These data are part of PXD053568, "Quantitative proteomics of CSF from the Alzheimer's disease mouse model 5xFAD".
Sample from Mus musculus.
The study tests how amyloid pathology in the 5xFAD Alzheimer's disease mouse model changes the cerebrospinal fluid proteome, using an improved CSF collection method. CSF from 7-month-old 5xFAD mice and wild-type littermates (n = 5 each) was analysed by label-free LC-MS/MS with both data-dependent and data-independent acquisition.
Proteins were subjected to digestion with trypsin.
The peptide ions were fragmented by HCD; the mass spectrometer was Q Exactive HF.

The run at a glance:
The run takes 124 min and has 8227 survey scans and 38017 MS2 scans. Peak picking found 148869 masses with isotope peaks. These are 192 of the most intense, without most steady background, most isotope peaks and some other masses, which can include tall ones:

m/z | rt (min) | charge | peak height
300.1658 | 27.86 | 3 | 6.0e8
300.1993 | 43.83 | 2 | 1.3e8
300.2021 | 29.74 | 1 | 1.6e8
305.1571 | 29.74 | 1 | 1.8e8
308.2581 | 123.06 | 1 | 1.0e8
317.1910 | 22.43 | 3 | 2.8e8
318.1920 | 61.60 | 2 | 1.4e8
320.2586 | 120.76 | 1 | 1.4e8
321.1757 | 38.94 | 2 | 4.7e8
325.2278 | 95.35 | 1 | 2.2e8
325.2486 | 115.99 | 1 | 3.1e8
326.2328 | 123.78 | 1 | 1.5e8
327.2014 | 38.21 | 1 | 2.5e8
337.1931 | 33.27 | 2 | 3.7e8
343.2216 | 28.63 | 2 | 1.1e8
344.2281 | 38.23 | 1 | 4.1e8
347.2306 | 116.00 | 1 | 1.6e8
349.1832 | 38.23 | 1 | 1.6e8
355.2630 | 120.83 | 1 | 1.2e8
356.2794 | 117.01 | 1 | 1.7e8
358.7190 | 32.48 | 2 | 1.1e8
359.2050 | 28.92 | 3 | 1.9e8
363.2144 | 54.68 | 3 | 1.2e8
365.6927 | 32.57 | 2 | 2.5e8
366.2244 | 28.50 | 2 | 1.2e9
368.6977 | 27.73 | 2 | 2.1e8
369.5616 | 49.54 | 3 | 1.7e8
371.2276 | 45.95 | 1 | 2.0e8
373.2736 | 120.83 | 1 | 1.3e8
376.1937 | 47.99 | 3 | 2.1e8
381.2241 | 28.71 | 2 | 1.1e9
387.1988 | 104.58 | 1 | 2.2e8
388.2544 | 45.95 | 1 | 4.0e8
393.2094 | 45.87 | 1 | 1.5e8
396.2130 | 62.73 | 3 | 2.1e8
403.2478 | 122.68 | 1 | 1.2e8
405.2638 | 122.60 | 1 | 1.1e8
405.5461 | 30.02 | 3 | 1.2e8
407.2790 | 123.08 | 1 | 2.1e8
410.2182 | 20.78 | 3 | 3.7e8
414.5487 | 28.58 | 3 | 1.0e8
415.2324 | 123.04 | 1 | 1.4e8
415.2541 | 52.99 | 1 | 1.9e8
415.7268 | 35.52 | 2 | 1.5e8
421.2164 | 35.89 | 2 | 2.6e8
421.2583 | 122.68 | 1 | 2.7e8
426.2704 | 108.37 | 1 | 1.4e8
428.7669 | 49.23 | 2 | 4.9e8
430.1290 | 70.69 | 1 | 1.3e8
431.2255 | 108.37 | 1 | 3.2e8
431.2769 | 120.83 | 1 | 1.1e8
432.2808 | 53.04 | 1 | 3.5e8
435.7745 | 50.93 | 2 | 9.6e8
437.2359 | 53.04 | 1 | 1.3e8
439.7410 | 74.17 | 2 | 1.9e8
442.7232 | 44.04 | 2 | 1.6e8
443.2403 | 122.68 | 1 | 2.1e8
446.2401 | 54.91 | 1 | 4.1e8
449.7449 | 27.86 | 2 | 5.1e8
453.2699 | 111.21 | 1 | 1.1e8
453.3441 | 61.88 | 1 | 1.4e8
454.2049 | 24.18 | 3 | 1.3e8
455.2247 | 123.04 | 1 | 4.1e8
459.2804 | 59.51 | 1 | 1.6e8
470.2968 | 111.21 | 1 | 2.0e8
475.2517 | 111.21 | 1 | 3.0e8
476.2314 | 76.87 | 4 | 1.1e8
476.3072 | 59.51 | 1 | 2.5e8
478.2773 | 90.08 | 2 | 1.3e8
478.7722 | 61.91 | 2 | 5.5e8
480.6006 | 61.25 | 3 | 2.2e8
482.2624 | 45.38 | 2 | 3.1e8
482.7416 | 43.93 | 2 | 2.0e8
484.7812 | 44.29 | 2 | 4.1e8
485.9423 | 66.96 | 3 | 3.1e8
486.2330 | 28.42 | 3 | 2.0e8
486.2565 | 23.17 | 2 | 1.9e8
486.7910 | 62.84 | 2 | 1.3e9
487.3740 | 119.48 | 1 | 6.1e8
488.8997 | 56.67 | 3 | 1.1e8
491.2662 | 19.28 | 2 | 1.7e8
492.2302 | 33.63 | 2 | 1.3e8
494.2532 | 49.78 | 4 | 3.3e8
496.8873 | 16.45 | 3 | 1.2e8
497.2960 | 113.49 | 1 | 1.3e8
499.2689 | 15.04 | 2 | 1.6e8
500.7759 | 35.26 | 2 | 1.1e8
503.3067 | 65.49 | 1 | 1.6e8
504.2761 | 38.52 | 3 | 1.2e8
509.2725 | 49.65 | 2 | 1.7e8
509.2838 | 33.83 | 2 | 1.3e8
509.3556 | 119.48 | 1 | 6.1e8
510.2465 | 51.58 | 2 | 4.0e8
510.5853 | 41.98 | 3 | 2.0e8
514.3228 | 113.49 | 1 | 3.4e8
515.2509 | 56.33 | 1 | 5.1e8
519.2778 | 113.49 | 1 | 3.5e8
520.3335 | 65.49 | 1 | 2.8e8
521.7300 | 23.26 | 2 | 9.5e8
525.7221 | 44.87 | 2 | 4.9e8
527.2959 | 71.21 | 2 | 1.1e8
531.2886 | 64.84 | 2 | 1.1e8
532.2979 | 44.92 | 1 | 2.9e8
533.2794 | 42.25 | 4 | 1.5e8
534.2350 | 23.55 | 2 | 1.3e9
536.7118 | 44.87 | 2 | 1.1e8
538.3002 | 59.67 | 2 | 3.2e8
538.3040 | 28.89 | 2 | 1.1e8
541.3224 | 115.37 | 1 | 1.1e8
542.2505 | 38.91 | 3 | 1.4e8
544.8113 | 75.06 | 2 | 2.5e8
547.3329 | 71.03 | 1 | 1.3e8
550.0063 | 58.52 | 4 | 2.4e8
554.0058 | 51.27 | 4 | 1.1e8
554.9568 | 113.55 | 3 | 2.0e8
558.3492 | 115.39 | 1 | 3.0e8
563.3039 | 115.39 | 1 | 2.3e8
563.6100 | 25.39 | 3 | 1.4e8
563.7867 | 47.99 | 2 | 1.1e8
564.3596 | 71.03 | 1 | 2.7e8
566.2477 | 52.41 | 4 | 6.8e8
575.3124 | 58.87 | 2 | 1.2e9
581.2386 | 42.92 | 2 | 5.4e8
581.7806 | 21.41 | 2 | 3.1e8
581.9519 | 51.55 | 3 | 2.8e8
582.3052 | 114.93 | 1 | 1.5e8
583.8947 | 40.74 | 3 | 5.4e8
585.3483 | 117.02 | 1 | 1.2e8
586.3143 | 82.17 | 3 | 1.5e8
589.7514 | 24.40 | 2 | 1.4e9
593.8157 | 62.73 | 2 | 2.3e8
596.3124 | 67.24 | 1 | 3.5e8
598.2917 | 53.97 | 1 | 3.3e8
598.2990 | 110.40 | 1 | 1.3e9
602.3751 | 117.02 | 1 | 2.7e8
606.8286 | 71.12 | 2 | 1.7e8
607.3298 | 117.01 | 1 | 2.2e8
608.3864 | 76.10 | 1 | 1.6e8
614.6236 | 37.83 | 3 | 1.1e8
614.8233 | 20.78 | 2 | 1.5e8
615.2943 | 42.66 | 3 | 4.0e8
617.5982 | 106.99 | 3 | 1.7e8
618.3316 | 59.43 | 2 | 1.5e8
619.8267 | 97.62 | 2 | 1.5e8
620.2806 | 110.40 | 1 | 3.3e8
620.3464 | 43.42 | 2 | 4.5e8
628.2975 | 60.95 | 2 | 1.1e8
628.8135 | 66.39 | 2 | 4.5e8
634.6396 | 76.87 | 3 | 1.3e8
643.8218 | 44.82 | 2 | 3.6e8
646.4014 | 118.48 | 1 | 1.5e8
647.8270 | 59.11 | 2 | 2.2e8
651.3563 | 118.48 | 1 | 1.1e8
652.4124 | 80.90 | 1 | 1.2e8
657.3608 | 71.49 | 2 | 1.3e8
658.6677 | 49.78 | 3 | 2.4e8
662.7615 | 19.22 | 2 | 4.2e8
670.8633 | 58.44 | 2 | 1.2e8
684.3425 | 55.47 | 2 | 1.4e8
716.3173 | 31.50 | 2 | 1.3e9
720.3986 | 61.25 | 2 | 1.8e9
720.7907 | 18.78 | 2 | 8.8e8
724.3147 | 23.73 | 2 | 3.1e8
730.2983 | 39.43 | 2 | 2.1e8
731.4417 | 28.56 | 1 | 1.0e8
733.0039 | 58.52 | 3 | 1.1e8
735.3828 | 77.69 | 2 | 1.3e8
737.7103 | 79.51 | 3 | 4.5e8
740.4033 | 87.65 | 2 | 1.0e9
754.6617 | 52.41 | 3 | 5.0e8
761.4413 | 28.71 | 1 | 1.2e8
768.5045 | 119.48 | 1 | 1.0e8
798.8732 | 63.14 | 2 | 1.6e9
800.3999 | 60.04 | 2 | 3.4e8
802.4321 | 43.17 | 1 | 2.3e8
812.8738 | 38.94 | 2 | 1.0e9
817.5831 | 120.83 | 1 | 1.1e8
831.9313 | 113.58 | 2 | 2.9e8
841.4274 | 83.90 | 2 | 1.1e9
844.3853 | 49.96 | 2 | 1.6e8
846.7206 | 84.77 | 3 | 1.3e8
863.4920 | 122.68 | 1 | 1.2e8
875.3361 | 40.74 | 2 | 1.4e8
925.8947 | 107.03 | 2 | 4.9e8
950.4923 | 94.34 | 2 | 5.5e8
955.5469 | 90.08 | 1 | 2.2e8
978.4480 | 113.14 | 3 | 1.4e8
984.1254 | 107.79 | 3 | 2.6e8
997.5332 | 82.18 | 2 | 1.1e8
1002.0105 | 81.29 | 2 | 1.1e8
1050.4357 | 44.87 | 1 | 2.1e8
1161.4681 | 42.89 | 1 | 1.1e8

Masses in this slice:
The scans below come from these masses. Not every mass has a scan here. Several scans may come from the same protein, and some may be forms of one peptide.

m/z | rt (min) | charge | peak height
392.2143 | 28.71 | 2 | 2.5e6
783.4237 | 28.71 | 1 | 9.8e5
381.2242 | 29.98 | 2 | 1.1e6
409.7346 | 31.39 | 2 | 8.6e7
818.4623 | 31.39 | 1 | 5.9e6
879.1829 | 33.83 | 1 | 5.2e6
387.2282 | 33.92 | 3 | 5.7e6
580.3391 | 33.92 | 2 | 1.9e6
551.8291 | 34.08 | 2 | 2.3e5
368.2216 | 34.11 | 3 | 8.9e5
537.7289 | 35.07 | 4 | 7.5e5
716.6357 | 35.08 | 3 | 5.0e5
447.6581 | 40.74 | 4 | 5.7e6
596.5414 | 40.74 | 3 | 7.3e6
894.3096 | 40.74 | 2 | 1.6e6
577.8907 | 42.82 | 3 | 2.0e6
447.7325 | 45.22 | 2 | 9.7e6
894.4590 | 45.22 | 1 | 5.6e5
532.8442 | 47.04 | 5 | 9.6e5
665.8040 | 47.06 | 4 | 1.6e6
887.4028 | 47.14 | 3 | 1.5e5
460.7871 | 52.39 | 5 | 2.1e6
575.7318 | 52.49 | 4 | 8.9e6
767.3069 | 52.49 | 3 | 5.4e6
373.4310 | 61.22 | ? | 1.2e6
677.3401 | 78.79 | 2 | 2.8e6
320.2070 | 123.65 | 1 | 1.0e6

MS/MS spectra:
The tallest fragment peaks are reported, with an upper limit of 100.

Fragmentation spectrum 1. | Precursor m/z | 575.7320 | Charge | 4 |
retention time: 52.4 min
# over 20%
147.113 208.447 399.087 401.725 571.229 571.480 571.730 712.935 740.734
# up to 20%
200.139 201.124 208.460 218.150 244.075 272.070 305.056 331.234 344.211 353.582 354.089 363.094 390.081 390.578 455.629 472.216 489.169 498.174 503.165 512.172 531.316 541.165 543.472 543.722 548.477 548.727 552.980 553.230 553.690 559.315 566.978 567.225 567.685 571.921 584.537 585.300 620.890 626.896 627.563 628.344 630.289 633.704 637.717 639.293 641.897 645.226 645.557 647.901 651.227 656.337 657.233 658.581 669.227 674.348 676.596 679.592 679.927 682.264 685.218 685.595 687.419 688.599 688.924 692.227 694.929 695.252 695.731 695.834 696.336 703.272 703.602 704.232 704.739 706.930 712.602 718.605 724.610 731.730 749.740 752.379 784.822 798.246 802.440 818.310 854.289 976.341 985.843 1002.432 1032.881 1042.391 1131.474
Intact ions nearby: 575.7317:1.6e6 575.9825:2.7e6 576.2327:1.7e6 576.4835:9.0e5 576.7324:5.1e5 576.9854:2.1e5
Likeliest peptide: EC[Carbamidomethyl]C[Carbamidomethyl]HGDLLEC[Carbamidomethyl]ADDRAELAK with a calcium ion in place of two protons (+37.947 Da) (unlocalised)
How sure: 0.90
Also possible: nothing close
Source protein: Albumin (Alb, P07724)
Identified fragments: 147.113 is y1; 200.139 is y2-H2O; 201.124 is y2-NH3; 218.150 is y2; 272.070 is b2-H2O; 331.234 is y3; 344.211 is y6 2+; 390.081 is b6-H2O 2+; 399.087 is b6 2+; 401.725 is y7 2+; 455.629 is b7 2+; 472.216 is int DRAE; 503.165 is b8-H2O 2+; 512.172 is b8 2+; 531.316 is y5; 543.472 is y18 4+; 543.722 is y18 4+ 13C; 567.685 is b9-H2O 2+; 571.229 is precursor-H2O 4+; 571.480 is precursor-NH3 4+; 571.730 is precursor-NH3 4+ 13C; 571.921 is y15 3+; 630.289 is y11-H2O 2+; 639.293 is y11 2+; 657.233 is b16 3+; 687.419 is y6; 692.227 is b11 2+; 694.929 is b17 3+; 695.834 is y12 2+; 696.336 is y12 2+ 13C; 718.605 is b18 3+; 740.734 is b12-H2O 2+; 749.740 is b12 2+; 752.379 is y13 2+; 798.246 is b13-H2O 2+; 802.440 is y7; 976.341 is b16-H2O 2+; 1032.881 is b17-H2O 2+

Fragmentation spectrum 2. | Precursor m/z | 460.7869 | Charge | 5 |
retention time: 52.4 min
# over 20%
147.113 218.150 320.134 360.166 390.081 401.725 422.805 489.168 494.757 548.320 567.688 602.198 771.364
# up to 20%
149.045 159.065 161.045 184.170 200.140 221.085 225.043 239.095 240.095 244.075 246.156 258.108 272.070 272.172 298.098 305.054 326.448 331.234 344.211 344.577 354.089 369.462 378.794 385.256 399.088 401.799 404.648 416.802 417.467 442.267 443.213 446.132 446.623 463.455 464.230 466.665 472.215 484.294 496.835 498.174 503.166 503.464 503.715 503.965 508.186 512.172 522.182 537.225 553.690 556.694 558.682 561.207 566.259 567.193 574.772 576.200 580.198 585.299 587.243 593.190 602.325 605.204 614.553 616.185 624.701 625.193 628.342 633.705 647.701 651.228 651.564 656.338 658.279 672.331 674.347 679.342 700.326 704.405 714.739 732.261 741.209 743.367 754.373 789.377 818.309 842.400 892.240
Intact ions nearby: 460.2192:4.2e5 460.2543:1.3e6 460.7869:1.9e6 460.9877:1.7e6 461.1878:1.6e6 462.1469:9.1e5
Likeliest peptide: none found

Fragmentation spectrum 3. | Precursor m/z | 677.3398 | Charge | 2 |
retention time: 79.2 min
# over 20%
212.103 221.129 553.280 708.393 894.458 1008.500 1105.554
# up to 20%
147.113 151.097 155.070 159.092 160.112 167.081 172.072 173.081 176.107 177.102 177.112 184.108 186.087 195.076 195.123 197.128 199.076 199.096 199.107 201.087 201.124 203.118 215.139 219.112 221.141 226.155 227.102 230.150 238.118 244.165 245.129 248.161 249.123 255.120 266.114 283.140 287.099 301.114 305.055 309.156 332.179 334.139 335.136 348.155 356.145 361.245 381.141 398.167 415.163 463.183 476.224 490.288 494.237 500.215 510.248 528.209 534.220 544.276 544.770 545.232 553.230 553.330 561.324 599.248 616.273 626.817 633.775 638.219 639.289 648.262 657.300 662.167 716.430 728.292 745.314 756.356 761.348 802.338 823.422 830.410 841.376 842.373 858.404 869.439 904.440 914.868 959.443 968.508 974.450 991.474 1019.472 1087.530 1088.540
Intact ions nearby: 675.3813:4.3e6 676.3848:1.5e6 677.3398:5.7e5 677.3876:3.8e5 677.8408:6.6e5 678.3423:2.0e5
Likeliest peptide: TFPNADFAEITK
How sure: 0.99
Also possible: nothing close
Source protein: Albumin (Alb, P07724)
Identified fragments: 147.113 is y1; 184.108 is int PN-CO; 186.087 is int NA; 197.128 is int IT-H2O; 201.087 is int AE; 212.103 is int PN; 215.139 is int IT; 219.112 is int FA; 221.129 is a2; 230.150 is y2-H2O; 245.129 is int FP; 248.161 is y2; 249.123 is b2; 283.140 is int PNA; 301.114 is int NAD; 334.139 is int ADF; 348.155 is int FAE; 361.245 is y3; 398.167 is int PNAD; 463.183 is int DFAE; 490.288 is y4; 544.276 is y10-H2O 2+; 544.770 is y10-NH3 2+; 545.232 is int PNADF; 553.280 is y10 2+; 561.324 is y5; 616.273 is int PNADFA; 626.817 is y11 2+; 708.393 is y6; 823.422 is y7; 894.458 is y8; 991.474 is y9-NH3; 1008.500 is y9; 1105.554 is y10

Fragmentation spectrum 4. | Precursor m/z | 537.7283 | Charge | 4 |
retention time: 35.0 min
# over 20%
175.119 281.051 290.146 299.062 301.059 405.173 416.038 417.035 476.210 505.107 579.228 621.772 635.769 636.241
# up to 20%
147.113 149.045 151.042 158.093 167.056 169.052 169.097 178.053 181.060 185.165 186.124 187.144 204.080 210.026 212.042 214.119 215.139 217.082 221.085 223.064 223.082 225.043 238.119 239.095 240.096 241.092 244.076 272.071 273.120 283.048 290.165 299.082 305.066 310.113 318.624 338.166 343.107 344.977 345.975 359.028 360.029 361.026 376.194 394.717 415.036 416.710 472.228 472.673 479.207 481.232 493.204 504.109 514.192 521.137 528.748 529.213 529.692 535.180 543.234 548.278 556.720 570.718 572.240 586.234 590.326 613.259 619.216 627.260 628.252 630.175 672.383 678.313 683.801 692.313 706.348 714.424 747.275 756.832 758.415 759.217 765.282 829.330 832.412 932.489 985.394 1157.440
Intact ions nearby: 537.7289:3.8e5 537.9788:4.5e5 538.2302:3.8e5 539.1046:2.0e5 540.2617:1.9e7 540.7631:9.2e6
Likeliest peptide: VNK[Carbamidomethyl]EC[Carbamidomethyl]C[Carbamidomethyl]HGDLLEC[Carbamidomethyl]ADDR
How sure: 0.25
Also possible: VNKEC[Carbamidomethyl]C[Carbamidomethyl]H[Carbamidomethyl]GDLLEC[Carbamidomethyl]ADDR 0.25; [Carbamidomethyl]-VNKEC[Carbamidomethyl]C[Carbamidomethyl]HGDLLEC[Carbamidomethyl]ADDR 0.10; VNKE[Carbamidomethyl]C[Carbamidomethyl]C[Carbamidomethyl]HGDLLEC[Carbamidomethyl]ADDR 0.05
Too few site-determining ions to place the modification firmly.
Source protein: Albumin (Alb, P07724), if the peptide is right
Identified fragments (top candidate): 158.093 is y1-NH3; 175.119 is y1; 186.124 is a2; 214.119 is b2; 273.120 is y2-NH3; 290.146 is y2; 310.113 is y5-NH3 2+; 318.624 is y5 2+; 405.173 is y3; 476.210 is y4; 493.204 is b7 2+; 570.718 is b9-NH3 2+; 579.228 is b9 2+; 619.216 is y5-NH3; 627.260 is b10-NH3 2+; 635.769 is b10 2+; 636.241 is y5; 683.801 is b11-NH3 2+; 692.313 is b11 2+; 747.275 is y6-H2O; 756.832 is b12 2+; 765.282 is y6; 985.394 is b7; 1157.440 is b9

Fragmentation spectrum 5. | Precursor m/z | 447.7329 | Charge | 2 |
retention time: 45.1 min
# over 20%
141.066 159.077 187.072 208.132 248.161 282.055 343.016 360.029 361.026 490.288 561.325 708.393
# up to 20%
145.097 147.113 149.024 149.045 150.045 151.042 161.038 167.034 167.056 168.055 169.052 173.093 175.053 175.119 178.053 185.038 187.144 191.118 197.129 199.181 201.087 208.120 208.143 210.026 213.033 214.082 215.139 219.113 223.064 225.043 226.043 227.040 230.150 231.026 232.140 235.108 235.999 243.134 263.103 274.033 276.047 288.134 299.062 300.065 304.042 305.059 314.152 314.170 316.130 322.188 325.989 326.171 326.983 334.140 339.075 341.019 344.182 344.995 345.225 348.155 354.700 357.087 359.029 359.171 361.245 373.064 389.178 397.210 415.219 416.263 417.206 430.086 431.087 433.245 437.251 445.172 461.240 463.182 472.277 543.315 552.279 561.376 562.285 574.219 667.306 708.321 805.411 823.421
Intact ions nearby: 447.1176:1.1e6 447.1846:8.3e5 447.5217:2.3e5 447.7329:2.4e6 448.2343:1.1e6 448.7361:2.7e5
Relative to scan 3, this peptide measures about 459.21 Da lighter. Recurring here: scan 3's y1, y2, y3, y4, y5, y6 and y7.
Likeliest peptide: ADFAEITK
How sure: 0.99
Also possible: nothing close
Source protein: Albumin (Alb, P07724)
Identified fragments: 147.113 is y1; 159.077 is a2; 187.072 is b2; 230.150 is y2-H2O; 248.161 is y2; 314.170 is int AEI; 316.130 is b3-H2O; 326.171 is int EIT-H2O; 334.140 is b3; 344.182 is int EIT; 348.155 is int FAE; 354.700 is y6 2+; 361.245 is y3; 415.219 is int AEIT; 461.240 is int FAEI; 463.182 is int DFAE; 472.277 is y4-H2O; 490.288 is y4; 543.315 is y5-H2O; 561.325 is y5; 708.393 is y6; 805.411 is y7-H2O; 823.421 is y7

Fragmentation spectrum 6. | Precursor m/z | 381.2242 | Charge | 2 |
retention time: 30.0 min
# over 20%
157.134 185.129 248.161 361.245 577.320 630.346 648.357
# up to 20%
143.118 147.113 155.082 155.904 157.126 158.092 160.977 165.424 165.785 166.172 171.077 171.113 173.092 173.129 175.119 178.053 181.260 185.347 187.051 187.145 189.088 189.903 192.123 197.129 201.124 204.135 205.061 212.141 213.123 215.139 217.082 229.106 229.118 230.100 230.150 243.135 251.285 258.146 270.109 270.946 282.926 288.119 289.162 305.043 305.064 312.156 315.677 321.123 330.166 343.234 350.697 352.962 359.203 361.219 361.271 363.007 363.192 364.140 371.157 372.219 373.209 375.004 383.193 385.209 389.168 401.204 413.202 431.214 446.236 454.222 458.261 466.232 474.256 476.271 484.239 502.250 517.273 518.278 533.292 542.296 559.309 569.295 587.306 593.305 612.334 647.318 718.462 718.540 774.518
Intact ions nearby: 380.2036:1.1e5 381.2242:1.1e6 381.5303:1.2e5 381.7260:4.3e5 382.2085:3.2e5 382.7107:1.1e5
Likeliest peptide: LATDLTK
How sure: 0.99
Also possible: nothing close
Source protein: Albumin (Alb, P07724)
Identified fragments: 147.113 is y1; 155.082 is int AT-H2O; 157.134 is a2; 173.092 is int AT; 185.129 is b2; 187.145 is int LT-CO; 189.088 is int TD-CO; 197.129 is int LT-H2O; 201.124 is int DL-CO; 215.139 is int LT; 217.082 is int TD; 229.118 is int DL; 230.150 is y2-H2O; 248.161 is y2; 270.109 is int ATD-H2O; 288.119 is int ATD; 289.162 is y5 2+; 312.156 is int TDL-H2O; 315.677 is y6-H2O 2+; 330.166 is int TDL; 343.234 is y3-H2O; 361.245 is y3; 372.219 is precursor-H2O 2+; 373.209 is a4; 383.193 is b4-H2O; 401.204 is b4; 431.214 is int TDLT; 458.261 is y4-H2O; 476.271 is y4; 559.309 is y5-H2O; 577.320 is y5; 630.346 is y6-H2O; 648.357 is y6

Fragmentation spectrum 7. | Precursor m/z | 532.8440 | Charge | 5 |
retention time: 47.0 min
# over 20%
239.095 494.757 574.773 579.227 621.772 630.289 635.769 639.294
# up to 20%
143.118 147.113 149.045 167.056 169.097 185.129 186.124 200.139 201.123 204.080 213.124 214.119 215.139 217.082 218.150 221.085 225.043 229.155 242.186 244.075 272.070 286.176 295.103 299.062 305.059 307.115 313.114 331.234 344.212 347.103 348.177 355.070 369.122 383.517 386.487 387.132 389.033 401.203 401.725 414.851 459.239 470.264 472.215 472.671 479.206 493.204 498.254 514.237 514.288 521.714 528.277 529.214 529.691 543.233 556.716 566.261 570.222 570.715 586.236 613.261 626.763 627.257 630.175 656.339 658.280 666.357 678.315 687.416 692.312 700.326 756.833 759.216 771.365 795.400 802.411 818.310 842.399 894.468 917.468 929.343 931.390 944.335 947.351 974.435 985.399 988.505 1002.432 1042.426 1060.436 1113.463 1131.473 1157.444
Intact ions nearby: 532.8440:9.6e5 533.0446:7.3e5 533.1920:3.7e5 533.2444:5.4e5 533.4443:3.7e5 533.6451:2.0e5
Likeliest peptide: VNK[Carbamidomethyl]EC[Carbamidomethyl]C[Carbamidomethyl]HGDLLEC[Carbamidomethyl]ADDRAELAK
How sure: 0.35
Also possible: [Carbamidomethyl]-VNKEC[Carbamidomethyl]C[Carbamidomethyl]HGDLLEC[Carbamidomethyl]ADDRAELAK 0.30
Too few site-determining ions to place the modification firmly.
Source protein: Albumin (Alb, P07724), if the peptide is right
Identified fragments (top candidate): 147.113 is y1; 185.129 is int LA; 186.124 is a2; 200.139 is y2-H2O; 201.123 is y2-NH3; 214.119 is b2; 218.150 is y2; 331.234 is y3; 344.212 is y6 2+; 347.103 is int C[Carbamidomethyl]AD; 383.517 is y10 3+; 386.487 is b9 3+; 401.725 is y7 2+; 459.239 is y8 2+; 472.215 is int DRAE; 493.204 is b7 2+; 494.757 is y9 2+; 514.288 is y5-NH3; 521.714 is b8 2+; 528.277 is b4; 566.261 is y10-NH3 2+; 570.222 is b9-H2O 2+; 570.715 is b9-NH3 2+; 574.773 is y10 2+; 579.227 is b9 2+; 626.763 is b10-H2O 2+; 627.257 is b10-NH3 2+; 630.289 is y11-H2O 2+; 635.769 is b10 2+; 639.294 is y11 2+; 687.416 is y6; 692.312 is b11 2+; 756.833 is b12 2+; 917.468 is y8; 985.399 is b7; 988.505 is y9; 1042.426 is b8; 1157.444 is b9

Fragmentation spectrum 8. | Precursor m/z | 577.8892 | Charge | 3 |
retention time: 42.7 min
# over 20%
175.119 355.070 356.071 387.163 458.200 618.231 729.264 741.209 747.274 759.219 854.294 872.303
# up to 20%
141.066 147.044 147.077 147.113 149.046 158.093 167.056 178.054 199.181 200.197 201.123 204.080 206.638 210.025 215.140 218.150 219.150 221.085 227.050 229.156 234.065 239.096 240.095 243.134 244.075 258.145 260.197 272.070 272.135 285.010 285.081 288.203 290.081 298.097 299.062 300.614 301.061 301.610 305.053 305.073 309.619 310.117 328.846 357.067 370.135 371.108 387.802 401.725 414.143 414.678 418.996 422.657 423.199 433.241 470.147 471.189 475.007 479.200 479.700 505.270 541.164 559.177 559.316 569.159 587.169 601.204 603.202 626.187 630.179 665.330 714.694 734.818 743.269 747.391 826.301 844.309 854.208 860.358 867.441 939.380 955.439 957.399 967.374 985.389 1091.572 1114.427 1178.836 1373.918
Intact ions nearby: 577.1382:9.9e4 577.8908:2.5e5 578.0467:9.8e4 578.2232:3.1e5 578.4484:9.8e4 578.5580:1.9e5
Likeliest peptide: EC[Carbamidomethyl]C[Carbamidomethyl]HGDLLEC[Carbamidomethyl]ADD[Dehydrated]R
How sure: 0.80
Also possible: EC[Carbamidomethyl]C[Carbamidomethyl]HGDLLEC[Carbamidomethyl]AD[Dehydrated]DR 0.10
Too few site-determining ions to place the modification firmly.
Source protein: Albumin (Alb, P07724)
Identified fragments (top candidate): 158.093 is y1-NH3; 175.119 is y1; 215.140 is int LE-CO; 243.134 is int LE; 272.070 is b2-H2O; 272.135 is y2; 285.081 is b4-H2O 2+; 290.081 is b2; 298.097 is int C[Carbamidomethyl]H; 300.614 is y5-H2O 2+; 309.619 is y5 2+; 310.117 is int HGD; 370.135 is y3-NH3; 371.108 is b6-H2O 2+; 387.163 is y3; 423.199 is int HGDL; 458.200 is y4; 470.147 is int C[Carbamidomethyl]HGD; 559.177 is a4; 569.159 is b4-H2O; 587.169 is b4; 601.204 is y5-NH3; 618.231 is y5; 626.187 is b5-H2O; 729.264 is y6-H2O; 741.209 is b6-H2O; 747.274 is y6; 759.219 is b6; 844.309 is a7; 854.294 is b7-H2O; 860.358 is y7; 872.303 is b7; 955.439 is y8-H2O; 957.399 is a8; 967.374 is b8-H2O; 985.389 is b8; 1114.427 is b9

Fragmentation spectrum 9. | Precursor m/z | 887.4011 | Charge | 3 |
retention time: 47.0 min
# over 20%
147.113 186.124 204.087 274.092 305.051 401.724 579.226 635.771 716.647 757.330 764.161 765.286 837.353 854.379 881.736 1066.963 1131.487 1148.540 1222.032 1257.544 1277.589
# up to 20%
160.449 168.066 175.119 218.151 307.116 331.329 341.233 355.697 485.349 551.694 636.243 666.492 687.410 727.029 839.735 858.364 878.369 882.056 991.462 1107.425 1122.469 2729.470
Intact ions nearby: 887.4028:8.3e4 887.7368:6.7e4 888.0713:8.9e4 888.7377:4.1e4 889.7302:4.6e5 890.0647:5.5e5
Likeliest peptide: [Carbamidomethyl]-VNKEC[Carbamidomethyl]C[Carbamidomethyl]HGDLLEC[Carbamidomethyl]ADDRAELAK
How sure: 0.20
Also possible: VNK[Carbamidomethyl]EC[Carbamidomethyl]C[Carbamidomethyl]HGDLLEC[Carbamidomethyl]ADDRAELAK 0.15
Too few site-determining ions to place the modification firmly.
Source protein: Albumin (Alb, P07724), if the peptide is right
Identified fragments (top candidate): 147.113 is y1; 218.151 is y2; 401.724 is y7 2+; 579.226 is b9 2+; 635.771 is b10 2+; 687.410 is y6; 881.736 is precursor-NH3 3+; 1066.963 is y18 2+; 1122.469 is y19-H2O 2+; 1131.487 is y19 2+; 1148.540 is y10; 1222.032 is b20 2+; 1257.544 is b21 2+; 1277.589 is y11

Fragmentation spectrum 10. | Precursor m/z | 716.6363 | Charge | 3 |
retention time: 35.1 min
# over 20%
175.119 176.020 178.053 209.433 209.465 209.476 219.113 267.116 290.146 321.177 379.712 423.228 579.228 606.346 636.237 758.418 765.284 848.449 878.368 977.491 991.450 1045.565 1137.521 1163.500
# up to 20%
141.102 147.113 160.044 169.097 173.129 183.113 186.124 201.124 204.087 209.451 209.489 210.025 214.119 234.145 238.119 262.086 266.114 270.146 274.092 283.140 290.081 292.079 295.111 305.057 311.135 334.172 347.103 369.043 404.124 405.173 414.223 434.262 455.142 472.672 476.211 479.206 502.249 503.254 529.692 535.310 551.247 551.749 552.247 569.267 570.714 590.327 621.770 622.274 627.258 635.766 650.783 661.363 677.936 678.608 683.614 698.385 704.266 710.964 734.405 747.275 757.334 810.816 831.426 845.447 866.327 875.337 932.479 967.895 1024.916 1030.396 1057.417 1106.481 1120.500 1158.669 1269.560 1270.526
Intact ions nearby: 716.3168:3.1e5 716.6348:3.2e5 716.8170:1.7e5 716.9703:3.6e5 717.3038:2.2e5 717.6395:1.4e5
Likeliest peptide: VNK[Carbamidomethyl]EC[Carbamidomethyl]C[Carbamidomethyl]HGDLLEC[Carbamidomethyl]ADDR
How sure: 0.85
Also possible: nothing close
Source protein: Albumin (Alb, P07724)
Identified fragments: 175.119 is y1; 186.124 is a2; 214.119 is b2; 290.146 is y2; 347.103 is int C[Carbamidomethyl]AD; 405.173 is y3; 476.211 is y4; 570.714 is b9-NH3 2+; 579.228 is b9 2+; 627.258 is b10-NH3 2+; 635.766 is b10 2+; 636.237 is y5; 650.783 is y11 2+; 683.614 is y16 3+; 710.964 is precursor-NH3 3+; 747.275 is y6-H2O; 765.284 is y6; 810.816 is y13 2+; 866.327 is y14-H2O 2+; 875.337 is y14 2+; 878.368 is y7; 967.895 is y15 2+; 991.450 is y8; 1024.916 is y16 2+; 1106.481 is y9; 1163.500 is y10; 1270.526 is b10

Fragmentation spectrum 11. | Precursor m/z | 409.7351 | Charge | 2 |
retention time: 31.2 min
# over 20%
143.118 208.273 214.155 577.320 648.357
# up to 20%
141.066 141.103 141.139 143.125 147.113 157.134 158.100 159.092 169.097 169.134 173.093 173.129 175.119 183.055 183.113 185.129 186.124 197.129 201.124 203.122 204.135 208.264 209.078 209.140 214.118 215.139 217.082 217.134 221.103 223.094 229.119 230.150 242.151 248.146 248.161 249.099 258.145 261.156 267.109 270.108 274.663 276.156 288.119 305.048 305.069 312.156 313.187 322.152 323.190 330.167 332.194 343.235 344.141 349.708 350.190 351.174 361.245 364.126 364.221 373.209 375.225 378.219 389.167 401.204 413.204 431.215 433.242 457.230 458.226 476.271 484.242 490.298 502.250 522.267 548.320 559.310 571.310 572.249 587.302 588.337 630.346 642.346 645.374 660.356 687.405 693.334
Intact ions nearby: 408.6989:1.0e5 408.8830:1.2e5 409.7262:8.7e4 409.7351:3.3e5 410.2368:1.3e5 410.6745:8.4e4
Compared with scan 6, this peptide measures about 57.02 Da heavier. Shared peaks include that scan's y1, y2, y3, y4, y5 and y6. Moved by the same mass: scan 6's b2 to 242.151, b4 to 458.226.
Likeliest peptide: [Carbamidomethyl]-LATDLTK
How sure: 0.85
Also possible: nothing close
Source protein: Albumin (Alb, P07724)
Identified fragments: 143.118 is a1; 147.113 is y1; 173.093 is int AT; 197.129 is int LT-H2O; 201.124 is int DL-CO; 214.155 is a2; 215.139 is int LT; 217.082 is int TD; 229.119 is int DL; 230.150 is y2-H2O; 242.151 is b2; 248.161 is y2; 270.108 is int ATD-H2O; 288.119 is int ATD; 312.156 is int TDL-H2O; 330.167 is int TDL; 343.235 is y3-H2O; 361.245 is y3; 401.204 is int ATDL; 431.215 is int TDLT; 458.226 is b4; 476.271 is y4; 559.310 is y5-H2O; 571.310 is b5; 577.320 is y5; 630.346 is y6-H2O; 648.357 is y6

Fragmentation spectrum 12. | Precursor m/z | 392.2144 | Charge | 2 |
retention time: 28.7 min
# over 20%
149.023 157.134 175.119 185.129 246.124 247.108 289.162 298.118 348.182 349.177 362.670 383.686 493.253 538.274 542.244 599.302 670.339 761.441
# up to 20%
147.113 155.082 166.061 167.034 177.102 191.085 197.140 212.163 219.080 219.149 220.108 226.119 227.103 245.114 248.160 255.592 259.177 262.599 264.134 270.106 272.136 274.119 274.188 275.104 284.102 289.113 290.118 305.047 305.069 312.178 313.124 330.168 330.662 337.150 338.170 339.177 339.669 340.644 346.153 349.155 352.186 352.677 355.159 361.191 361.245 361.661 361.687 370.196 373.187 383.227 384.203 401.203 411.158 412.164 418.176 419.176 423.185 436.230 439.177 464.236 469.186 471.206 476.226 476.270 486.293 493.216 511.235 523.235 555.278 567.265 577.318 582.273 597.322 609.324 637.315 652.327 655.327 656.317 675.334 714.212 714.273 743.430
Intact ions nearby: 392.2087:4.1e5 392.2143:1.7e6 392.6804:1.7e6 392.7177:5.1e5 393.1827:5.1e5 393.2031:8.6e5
Against scan 6, this peptide measures about 21.98 Da heavier. The peaks in common include scan 6's b2, y1, y2 and y3. Moved by the same mass: that scan's b4 to 423.185, y5 to 599.302, y6 to 670.339.
Likeliest peptide: LATDLTK with a sodium ion in place of a proton (+21.982 Da); the site is not settled
How sure: 0.90
Also possible: nothing close
Source protein: Albumin (Alb, P07724)
Identified fragments: 147.113 is y1; 157.134 is a2; 185.129 is b2; 248.160 is y2; 361.245 is y3; 423.185 is b4; 582.273 is y5-NH3; 599.302 is y5; 609.324 is a6; 637.315 is b6; 652.327 is y6-H2O; 670.339 is y6

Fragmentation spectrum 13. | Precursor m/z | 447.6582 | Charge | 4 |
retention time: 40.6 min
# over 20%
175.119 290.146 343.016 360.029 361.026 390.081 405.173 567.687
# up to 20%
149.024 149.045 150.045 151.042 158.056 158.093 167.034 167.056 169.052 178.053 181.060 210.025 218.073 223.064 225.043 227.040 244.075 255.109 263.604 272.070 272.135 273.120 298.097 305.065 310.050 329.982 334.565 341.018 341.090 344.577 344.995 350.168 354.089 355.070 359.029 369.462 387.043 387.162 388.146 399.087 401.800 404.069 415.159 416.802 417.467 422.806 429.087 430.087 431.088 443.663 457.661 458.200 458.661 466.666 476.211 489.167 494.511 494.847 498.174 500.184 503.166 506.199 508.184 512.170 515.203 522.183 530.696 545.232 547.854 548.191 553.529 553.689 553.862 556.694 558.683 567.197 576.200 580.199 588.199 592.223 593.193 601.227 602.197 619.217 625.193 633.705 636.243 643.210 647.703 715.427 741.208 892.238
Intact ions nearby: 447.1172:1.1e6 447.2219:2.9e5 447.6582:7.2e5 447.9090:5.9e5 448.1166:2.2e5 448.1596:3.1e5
Against scan 10, this peptide measures about 360.28 Da lighter. The peaks in common include that scan's y1, y2, y3, y4 and y5.
Likeliest peptide: EC[Carbamidomethyl]C[Carbamidomethyl]HGDLLEC[Carbamidomethyl]ADDR, carrying a calcium ion in place of two protons (+37.947 Da) at an undetermined site
How sure: 0.90
Also possible: nothing close
Source protein: Albumin (Alb, P07724)
Identified fragments: 158.093 is y1-NH3; 175.119 is y1; 272.070 is b2-H2O; 272.135 is y2-H2O; 273.120 is y2-NH3; 290.146 is y2; 387.162 is y3-H2O; 388.146 is y3-NH3; 405.173 is y3; 458.200 is y4-H2O; 458.661 is y7 2+; 476.211 is y4; 500.184 is y12 3+; 506.199 is y8-H2O 2+; 515.203 is y8 2+; 553.529 is y13 3+; 553.862 is y13 3+ 13C; 567.687 is b9-H2O 2+; 592.223 is y10-H2O 2+; 601.227 is y10 2+; 619.217 is y5-NH3; 636.243 is y5; 647.703 is b10-H2O 2+; 741.208 is b6-H2O

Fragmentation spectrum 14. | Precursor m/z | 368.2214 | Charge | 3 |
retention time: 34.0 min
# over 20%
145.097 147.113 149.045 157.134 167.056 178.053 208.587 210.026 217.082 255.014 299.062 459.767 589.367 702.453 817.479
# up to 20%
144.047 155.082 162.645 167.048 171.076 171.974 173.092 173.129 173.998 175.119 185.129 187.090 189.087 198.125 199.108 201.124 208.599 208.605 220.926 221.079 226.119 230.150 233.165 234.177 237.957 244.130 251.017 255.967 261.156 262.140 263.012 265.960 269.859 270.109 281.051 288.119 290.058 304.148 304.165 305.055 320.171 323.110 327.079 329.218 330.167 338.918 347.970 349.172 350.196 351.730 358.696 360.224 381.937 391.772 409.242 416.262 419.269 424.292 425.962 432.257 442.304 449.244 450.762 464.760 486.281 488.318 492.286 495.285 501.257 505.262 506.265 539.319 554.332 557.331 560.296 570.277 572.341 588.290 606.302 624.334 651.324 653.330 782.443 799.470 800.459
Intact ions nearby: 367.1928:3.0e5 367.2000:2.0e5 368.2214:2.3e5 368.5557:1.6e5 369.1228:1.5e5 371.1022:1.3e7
Compared with scan 6, this peptide measures about 341.21 Da heavier. Recurring here: scan 6's b2 and y1. Moved by the same mass, divided by the ion's charge: scan 6's y2 to 589.367 (y5 here), y3 to 702.453 (y6 here), y4 to 817.479 (y7 here), y5 2+ to 459.767 (y8 2+ here).
Likeliest peptide: LATDLTKVNK
How sure: 0.99
Also possible: nothing close
Source protein: Albumin (Alb, P07724)
Identified fragments: 147.113 is y1; 157.134 is a2; 185.129 is b2; 244.130 is y2-NH3; 261.156 is y2; 270.109 is int ATD-H2O; 288.119 is int ATD; 329.218 is int TKV; 330.167 is int TDL; 351.730 is y6 2+; 360.224 is y3; 409.242 is y7 2+; 442.304 is int LTKV; 450.762 is y8-H2O 2+; 459.767 is y8 2+; 486.281 is y9-H2O 2+; 488.318 is y4; 495.285 is y9 2+; 572.341 is y5-NH3; 589.367 is y5; 702.453 is y6; 799.470 is y7-H2O; 800.459 is y7-NH3; 817.479 is y7

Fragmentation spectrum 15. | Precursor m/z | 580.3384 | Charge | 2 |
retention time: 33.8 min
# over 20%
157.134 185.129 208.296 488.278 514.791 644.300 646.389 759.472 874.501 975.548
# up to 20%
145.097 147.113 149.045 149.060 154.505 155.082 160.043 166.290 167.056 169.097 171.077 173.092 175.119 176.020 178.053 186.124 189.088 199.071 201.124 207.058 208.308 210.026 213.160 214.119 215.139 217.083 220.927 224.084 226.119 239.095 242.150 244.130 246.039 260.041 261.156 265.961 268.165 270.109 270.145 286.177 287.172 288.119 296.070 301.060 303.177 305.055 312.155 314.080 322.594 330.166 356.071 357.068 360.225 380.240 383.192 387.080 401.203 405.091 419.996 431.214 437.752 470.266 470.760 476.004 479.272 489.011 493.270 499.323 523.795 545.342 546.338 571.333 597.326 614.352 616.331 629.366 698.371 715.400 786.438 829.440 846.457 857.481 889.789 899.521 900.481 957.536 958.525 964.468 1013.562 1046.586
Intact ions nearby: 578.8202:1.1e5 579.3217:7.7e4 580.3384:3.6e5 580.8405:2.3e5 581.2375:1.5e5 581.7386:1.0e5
Compared with scan 14, the neutral mass is about 57.02 Da heavier. Recurring here: scan 14's b2, y1, y2 and y3. Shifted by that mass, divided by the ion's charge: scan 14's y4 to 545.342, y5 to 646.389, y6 to 759.472, y6 2+ to 380.240, y7 to 874.501.
Likeliest peptide: LATDLTK[Carbamidomethyl]VNK
How sure: 0.90
Also possible: nothing close
Source protein: Albumin (Alb, P07724)
Identified fragments: 145.097 is int AT-CO; 147.113 is y1; 155.082 is int AT-H2O; 157.134 is a2; 173.092 is int AT; 185.129 is b2; 186.124 is int VN-CO; 189.088 is int TD-CO; 199.071 is int TD-H2O; 214.119 is int VN; 215.139 is int LT; 217.083 is int TD; 244.130 is y2-NH3; 261.156 is y2; 268.165 is b3-H2O; 270.109 is int ATD-H2O; 286.177 is b3; 287.172 is int TK[Carbamidomethyl]; 288.119 is int ATD; 312.155 is int TDL-H2O; 330.166 is int TDL; 360.225 is y3; 380.240 is y6 2+; 383.192 is b4-H2O; 401.203 is b4; 431.214 is int TDLT; 437.752 is y7 2+; 479.272 is y8-H2O 2+; 488.278 is y8 2+; 499.323 is int LTK[Carbamidomethyl]V; 514.791 is y9-H2O 2+; 523.795 is y9 2+; 545.342 is y4; 571.333 is precursor-H2O 2+; 597.326 is b6-H2O; 629.366 is y5-NH3; 646.389 is y5; 759.472 is y6; 857.481 is y7-NH3; 874.501 is y7; 899.521 is b8; 957.536 is y8-H2O; 958.525 is y8-NH3; 975.548 is y8; 1013.562 is b9; 1046.586 is y9

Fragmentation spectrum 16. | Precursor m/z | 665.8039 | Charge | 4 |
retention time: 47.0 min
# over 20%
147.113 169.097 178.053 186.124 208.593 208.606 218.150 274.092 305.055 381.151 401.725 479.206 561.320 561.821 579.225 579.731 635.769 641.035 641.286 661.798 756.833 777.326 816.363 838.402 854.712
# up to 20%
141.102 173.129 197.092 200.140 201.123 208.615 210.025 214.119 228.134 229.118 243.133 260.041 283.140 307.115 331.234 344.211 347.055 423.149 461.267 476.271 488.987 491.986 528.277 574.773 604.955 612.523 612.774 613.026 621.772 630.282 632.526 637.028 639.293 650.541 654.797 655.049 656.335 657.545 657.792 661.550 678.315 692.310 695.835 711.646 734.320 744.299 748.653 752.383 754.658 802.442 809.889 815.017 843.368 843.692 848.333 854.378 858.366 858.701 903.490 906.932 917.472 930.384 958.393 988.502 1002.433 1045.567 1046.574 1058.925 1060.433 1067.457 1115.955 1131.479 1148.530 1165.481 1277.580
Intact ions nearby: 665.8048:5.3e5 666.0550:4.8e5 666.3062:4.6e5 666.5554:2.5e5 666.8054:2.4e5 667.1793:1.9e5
Relative to scan 10, this peptide measures about 512.30 Da heavier. Shared peaks include that scan's b2, b9 2+ and b10 2+. Shifted by that mass: scan 10's y2 to 802.442 (y7 here), y3 to 917.472 (y8 here), y4 to 988.502 (y9 here), y5 to 1148.530 (y10 here), y6 to 1277.580 (y11 here).
Likeliest peptide: VNK[Carbamidomethyl]EC[Carbamidomethyl]C[Carbamidomethyl]HGDLLEC[Carbamidomethyl]ADDRAELAK
How sure: 0.85
Also possible: VNKE[Carbamidomethyl]C[Carbamidomethyl]C[Carbamidomethyl]HGDLLEC[Carbamidomethyl]ADDRAELAK 0.05
Too few site-determining ions to place the modification firmly.
Source protein: Albumin (Alb, P07724)
Identified fragments (top candidate): 147.113 is y1; 186.124 is a2; 197.092 is b2-NH3; 200.140 is y2-H2O; 201.123 is y2-NH3; 214.119 is b2; 218.150 is y2; 229.118 is int DL; 243.133 is int LE; 331.234 is y3; 344.211 is y6 2+; 401.725 is y7 2+; 528.277 is b4; 574.773 is y10 2+; 579.225 is b9 2+; 579.731 is b9 2+ 13C; 604.955 is y16 3+; 612.523 is y20 4+; 612.774 is y20 4+ 13C; 613.026 is y20 4+ 13C2; 630.282 is y11-H2O 2+; 635.769 is b10 2+; 639.293 is y11 2+; 641.035 is y21 4+; 641.286 is y21 4+ 13C; 661.550 is precursor-NH3 4+; 661.798 is precursor-NH3 4+ 13C; 692.310 is b11 2+; 695.835 is y12 2+; 711.646 is y18 3+; 752.383 is y13 2+; 754.658 is y19 3+; 756.833 is b12 2+; 777.326 is b19 3+; 802.442 is y7; 809.889 is y14 2+; 815.017 is b20 3+; 816.363 is y20 3+; 838.402 is y15 2+; 848.333 is b6; 854.378 is y21 3+; 854.712 is y21 3+ 13C; 906.932 is y16 2+; 917.472 is y8; 988.502 is y9; 1131.479 is y19 2+; 1148.530 is y10; 1165.481 is b19 2+; 1277.580 is y11

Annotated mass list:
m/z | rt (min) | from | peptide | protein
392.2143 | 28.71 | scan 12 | LATDLTK + a sodium ion in place of a proton (+21.982 Da) (site open) | Alb
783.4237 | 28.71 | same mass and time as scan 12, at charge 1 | LATDLTK + a sodium ion in place of a proton (+21.982 Da) (site open) | Alb
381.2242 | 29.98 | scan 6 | LATDLTK | Alb
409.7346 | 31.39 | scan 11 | [Carbamidomethyl]-LATDLTK | Alb
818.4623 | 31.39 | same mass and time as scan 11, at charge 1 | [Carbamidomethyl]-LATDLTK | Alb
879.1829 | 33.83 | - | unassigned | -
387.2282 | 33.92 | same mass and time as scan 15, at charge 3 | LATDLTK[Carbamidomethyl]VNK | Alb
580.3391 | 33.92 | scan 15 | LATDLTK[Carbamidomethyl]VNK | Alb
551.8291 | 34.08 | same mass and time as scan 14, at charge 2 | LATDLTKVNK | Alb
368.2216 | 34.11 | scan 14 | LATDLTKVNK | Alb
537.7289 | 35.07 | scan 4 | VNK[Carbamidomethyl]EC[Carbamidomethyl]C[Carbamidomethyl]HGDLLEC[Carbamidomethyl]ADDR (only a guess) | Alb, if the peptide is right
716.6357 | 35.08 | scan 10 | VNK[Carbamidomethyl]EC[Carbamidomethyl]C[Carbamidomethyl]HGDLLEC[Carbamidomethyl]ADDR | Alb
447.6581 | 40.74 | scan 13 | EC[Carbamidomethyl]C[Carbamidomethyl]HGDLLEC[Carbamidomethyl]ADDR with a calcium ion in place of two protons (+37.947 Da) (unlocalised) | Alb
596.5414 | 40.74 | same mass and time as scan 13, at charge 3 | EC[Carbamidomethyl]C[Carbamidomethyl]HGDLLEC[Carbamidomethyl]ADDR plus a calcium ion in place of two protons (+37.947 Da), site not determined | Alb
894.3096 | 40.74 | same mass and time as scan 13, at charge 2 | EC[Carbamidomethyl]C[Carbamidomethyl]HGDLLEC[Carbamidomethyl]ADDR and a calcium ion in place of two protons (+37.947 Da), position not fixed by the fragments | Alb
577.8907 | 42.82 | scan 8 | EC[Carbamidomethyl]C[Carbamidomethyl]HGDLLEC[Carbamidomethyl]ADD[Dehydrated]R (site uncertain) | Alb
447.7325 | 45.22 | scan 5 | ADFAEITK | Alb
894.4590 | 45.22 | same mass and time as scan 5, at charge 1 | ADFAEITK | Alb
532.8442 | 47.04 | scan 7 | VNK[Carbamidomethyl]EC[Carbamidomethyl]C[Carbamidomethyl]HGDLLEC[Carbamidomethyl]ADDRAELAK (only a guess) | Alb, if the peptide is right
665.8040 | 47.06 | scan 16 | VNK[Carbamidomethyl]EC[Carbamidomethyl]C[Carbamidomethyl]HGDLLEC[Carbamidomethyl]ADDRAELAK (site uncertain) | Alb
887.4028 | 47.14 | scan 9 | [Carbamidomethyl]-VNKEC[Carbamidomethyl]C[Carbamidomethyl]HGDLLEC[Carbamidomethyl]ADDRAELAK (only a guess) | Alb, if the peptide is right
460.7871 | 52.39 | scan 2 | unassigned | -
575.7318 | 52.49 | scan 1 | EC[Carbamidomethyl]C[Carbamidomethyl]HGDLLEC[Carbamidomethyl]ADDRAELAK with a calcium ion in place of two protons (+37.947 Da) (unlocalised) | Alb
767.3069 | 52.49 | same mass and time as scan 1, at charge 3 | EC[Carbamidomethyl]C[Carbamidomethyl]HGDLLEC[Carbamidomethyl]ADDRAELAK, carrying a calcium ion in place of two protons (+37.947 Da) at an undetermined site | Alb
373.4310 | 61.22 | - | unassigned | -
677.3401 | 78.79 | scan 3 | TFPNADFAEITK | Alb
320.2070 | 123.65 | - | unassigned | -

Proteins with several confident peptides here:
- Scans 1, 3, 5, 6, 8, 10, 11, 12, 13, 14, 15 and 16: 8 peptides of Albumin (Alb, P07724). These scans cover residues 246-286 of its 608 residues. Scans 4, 7 and 9 may belong here too.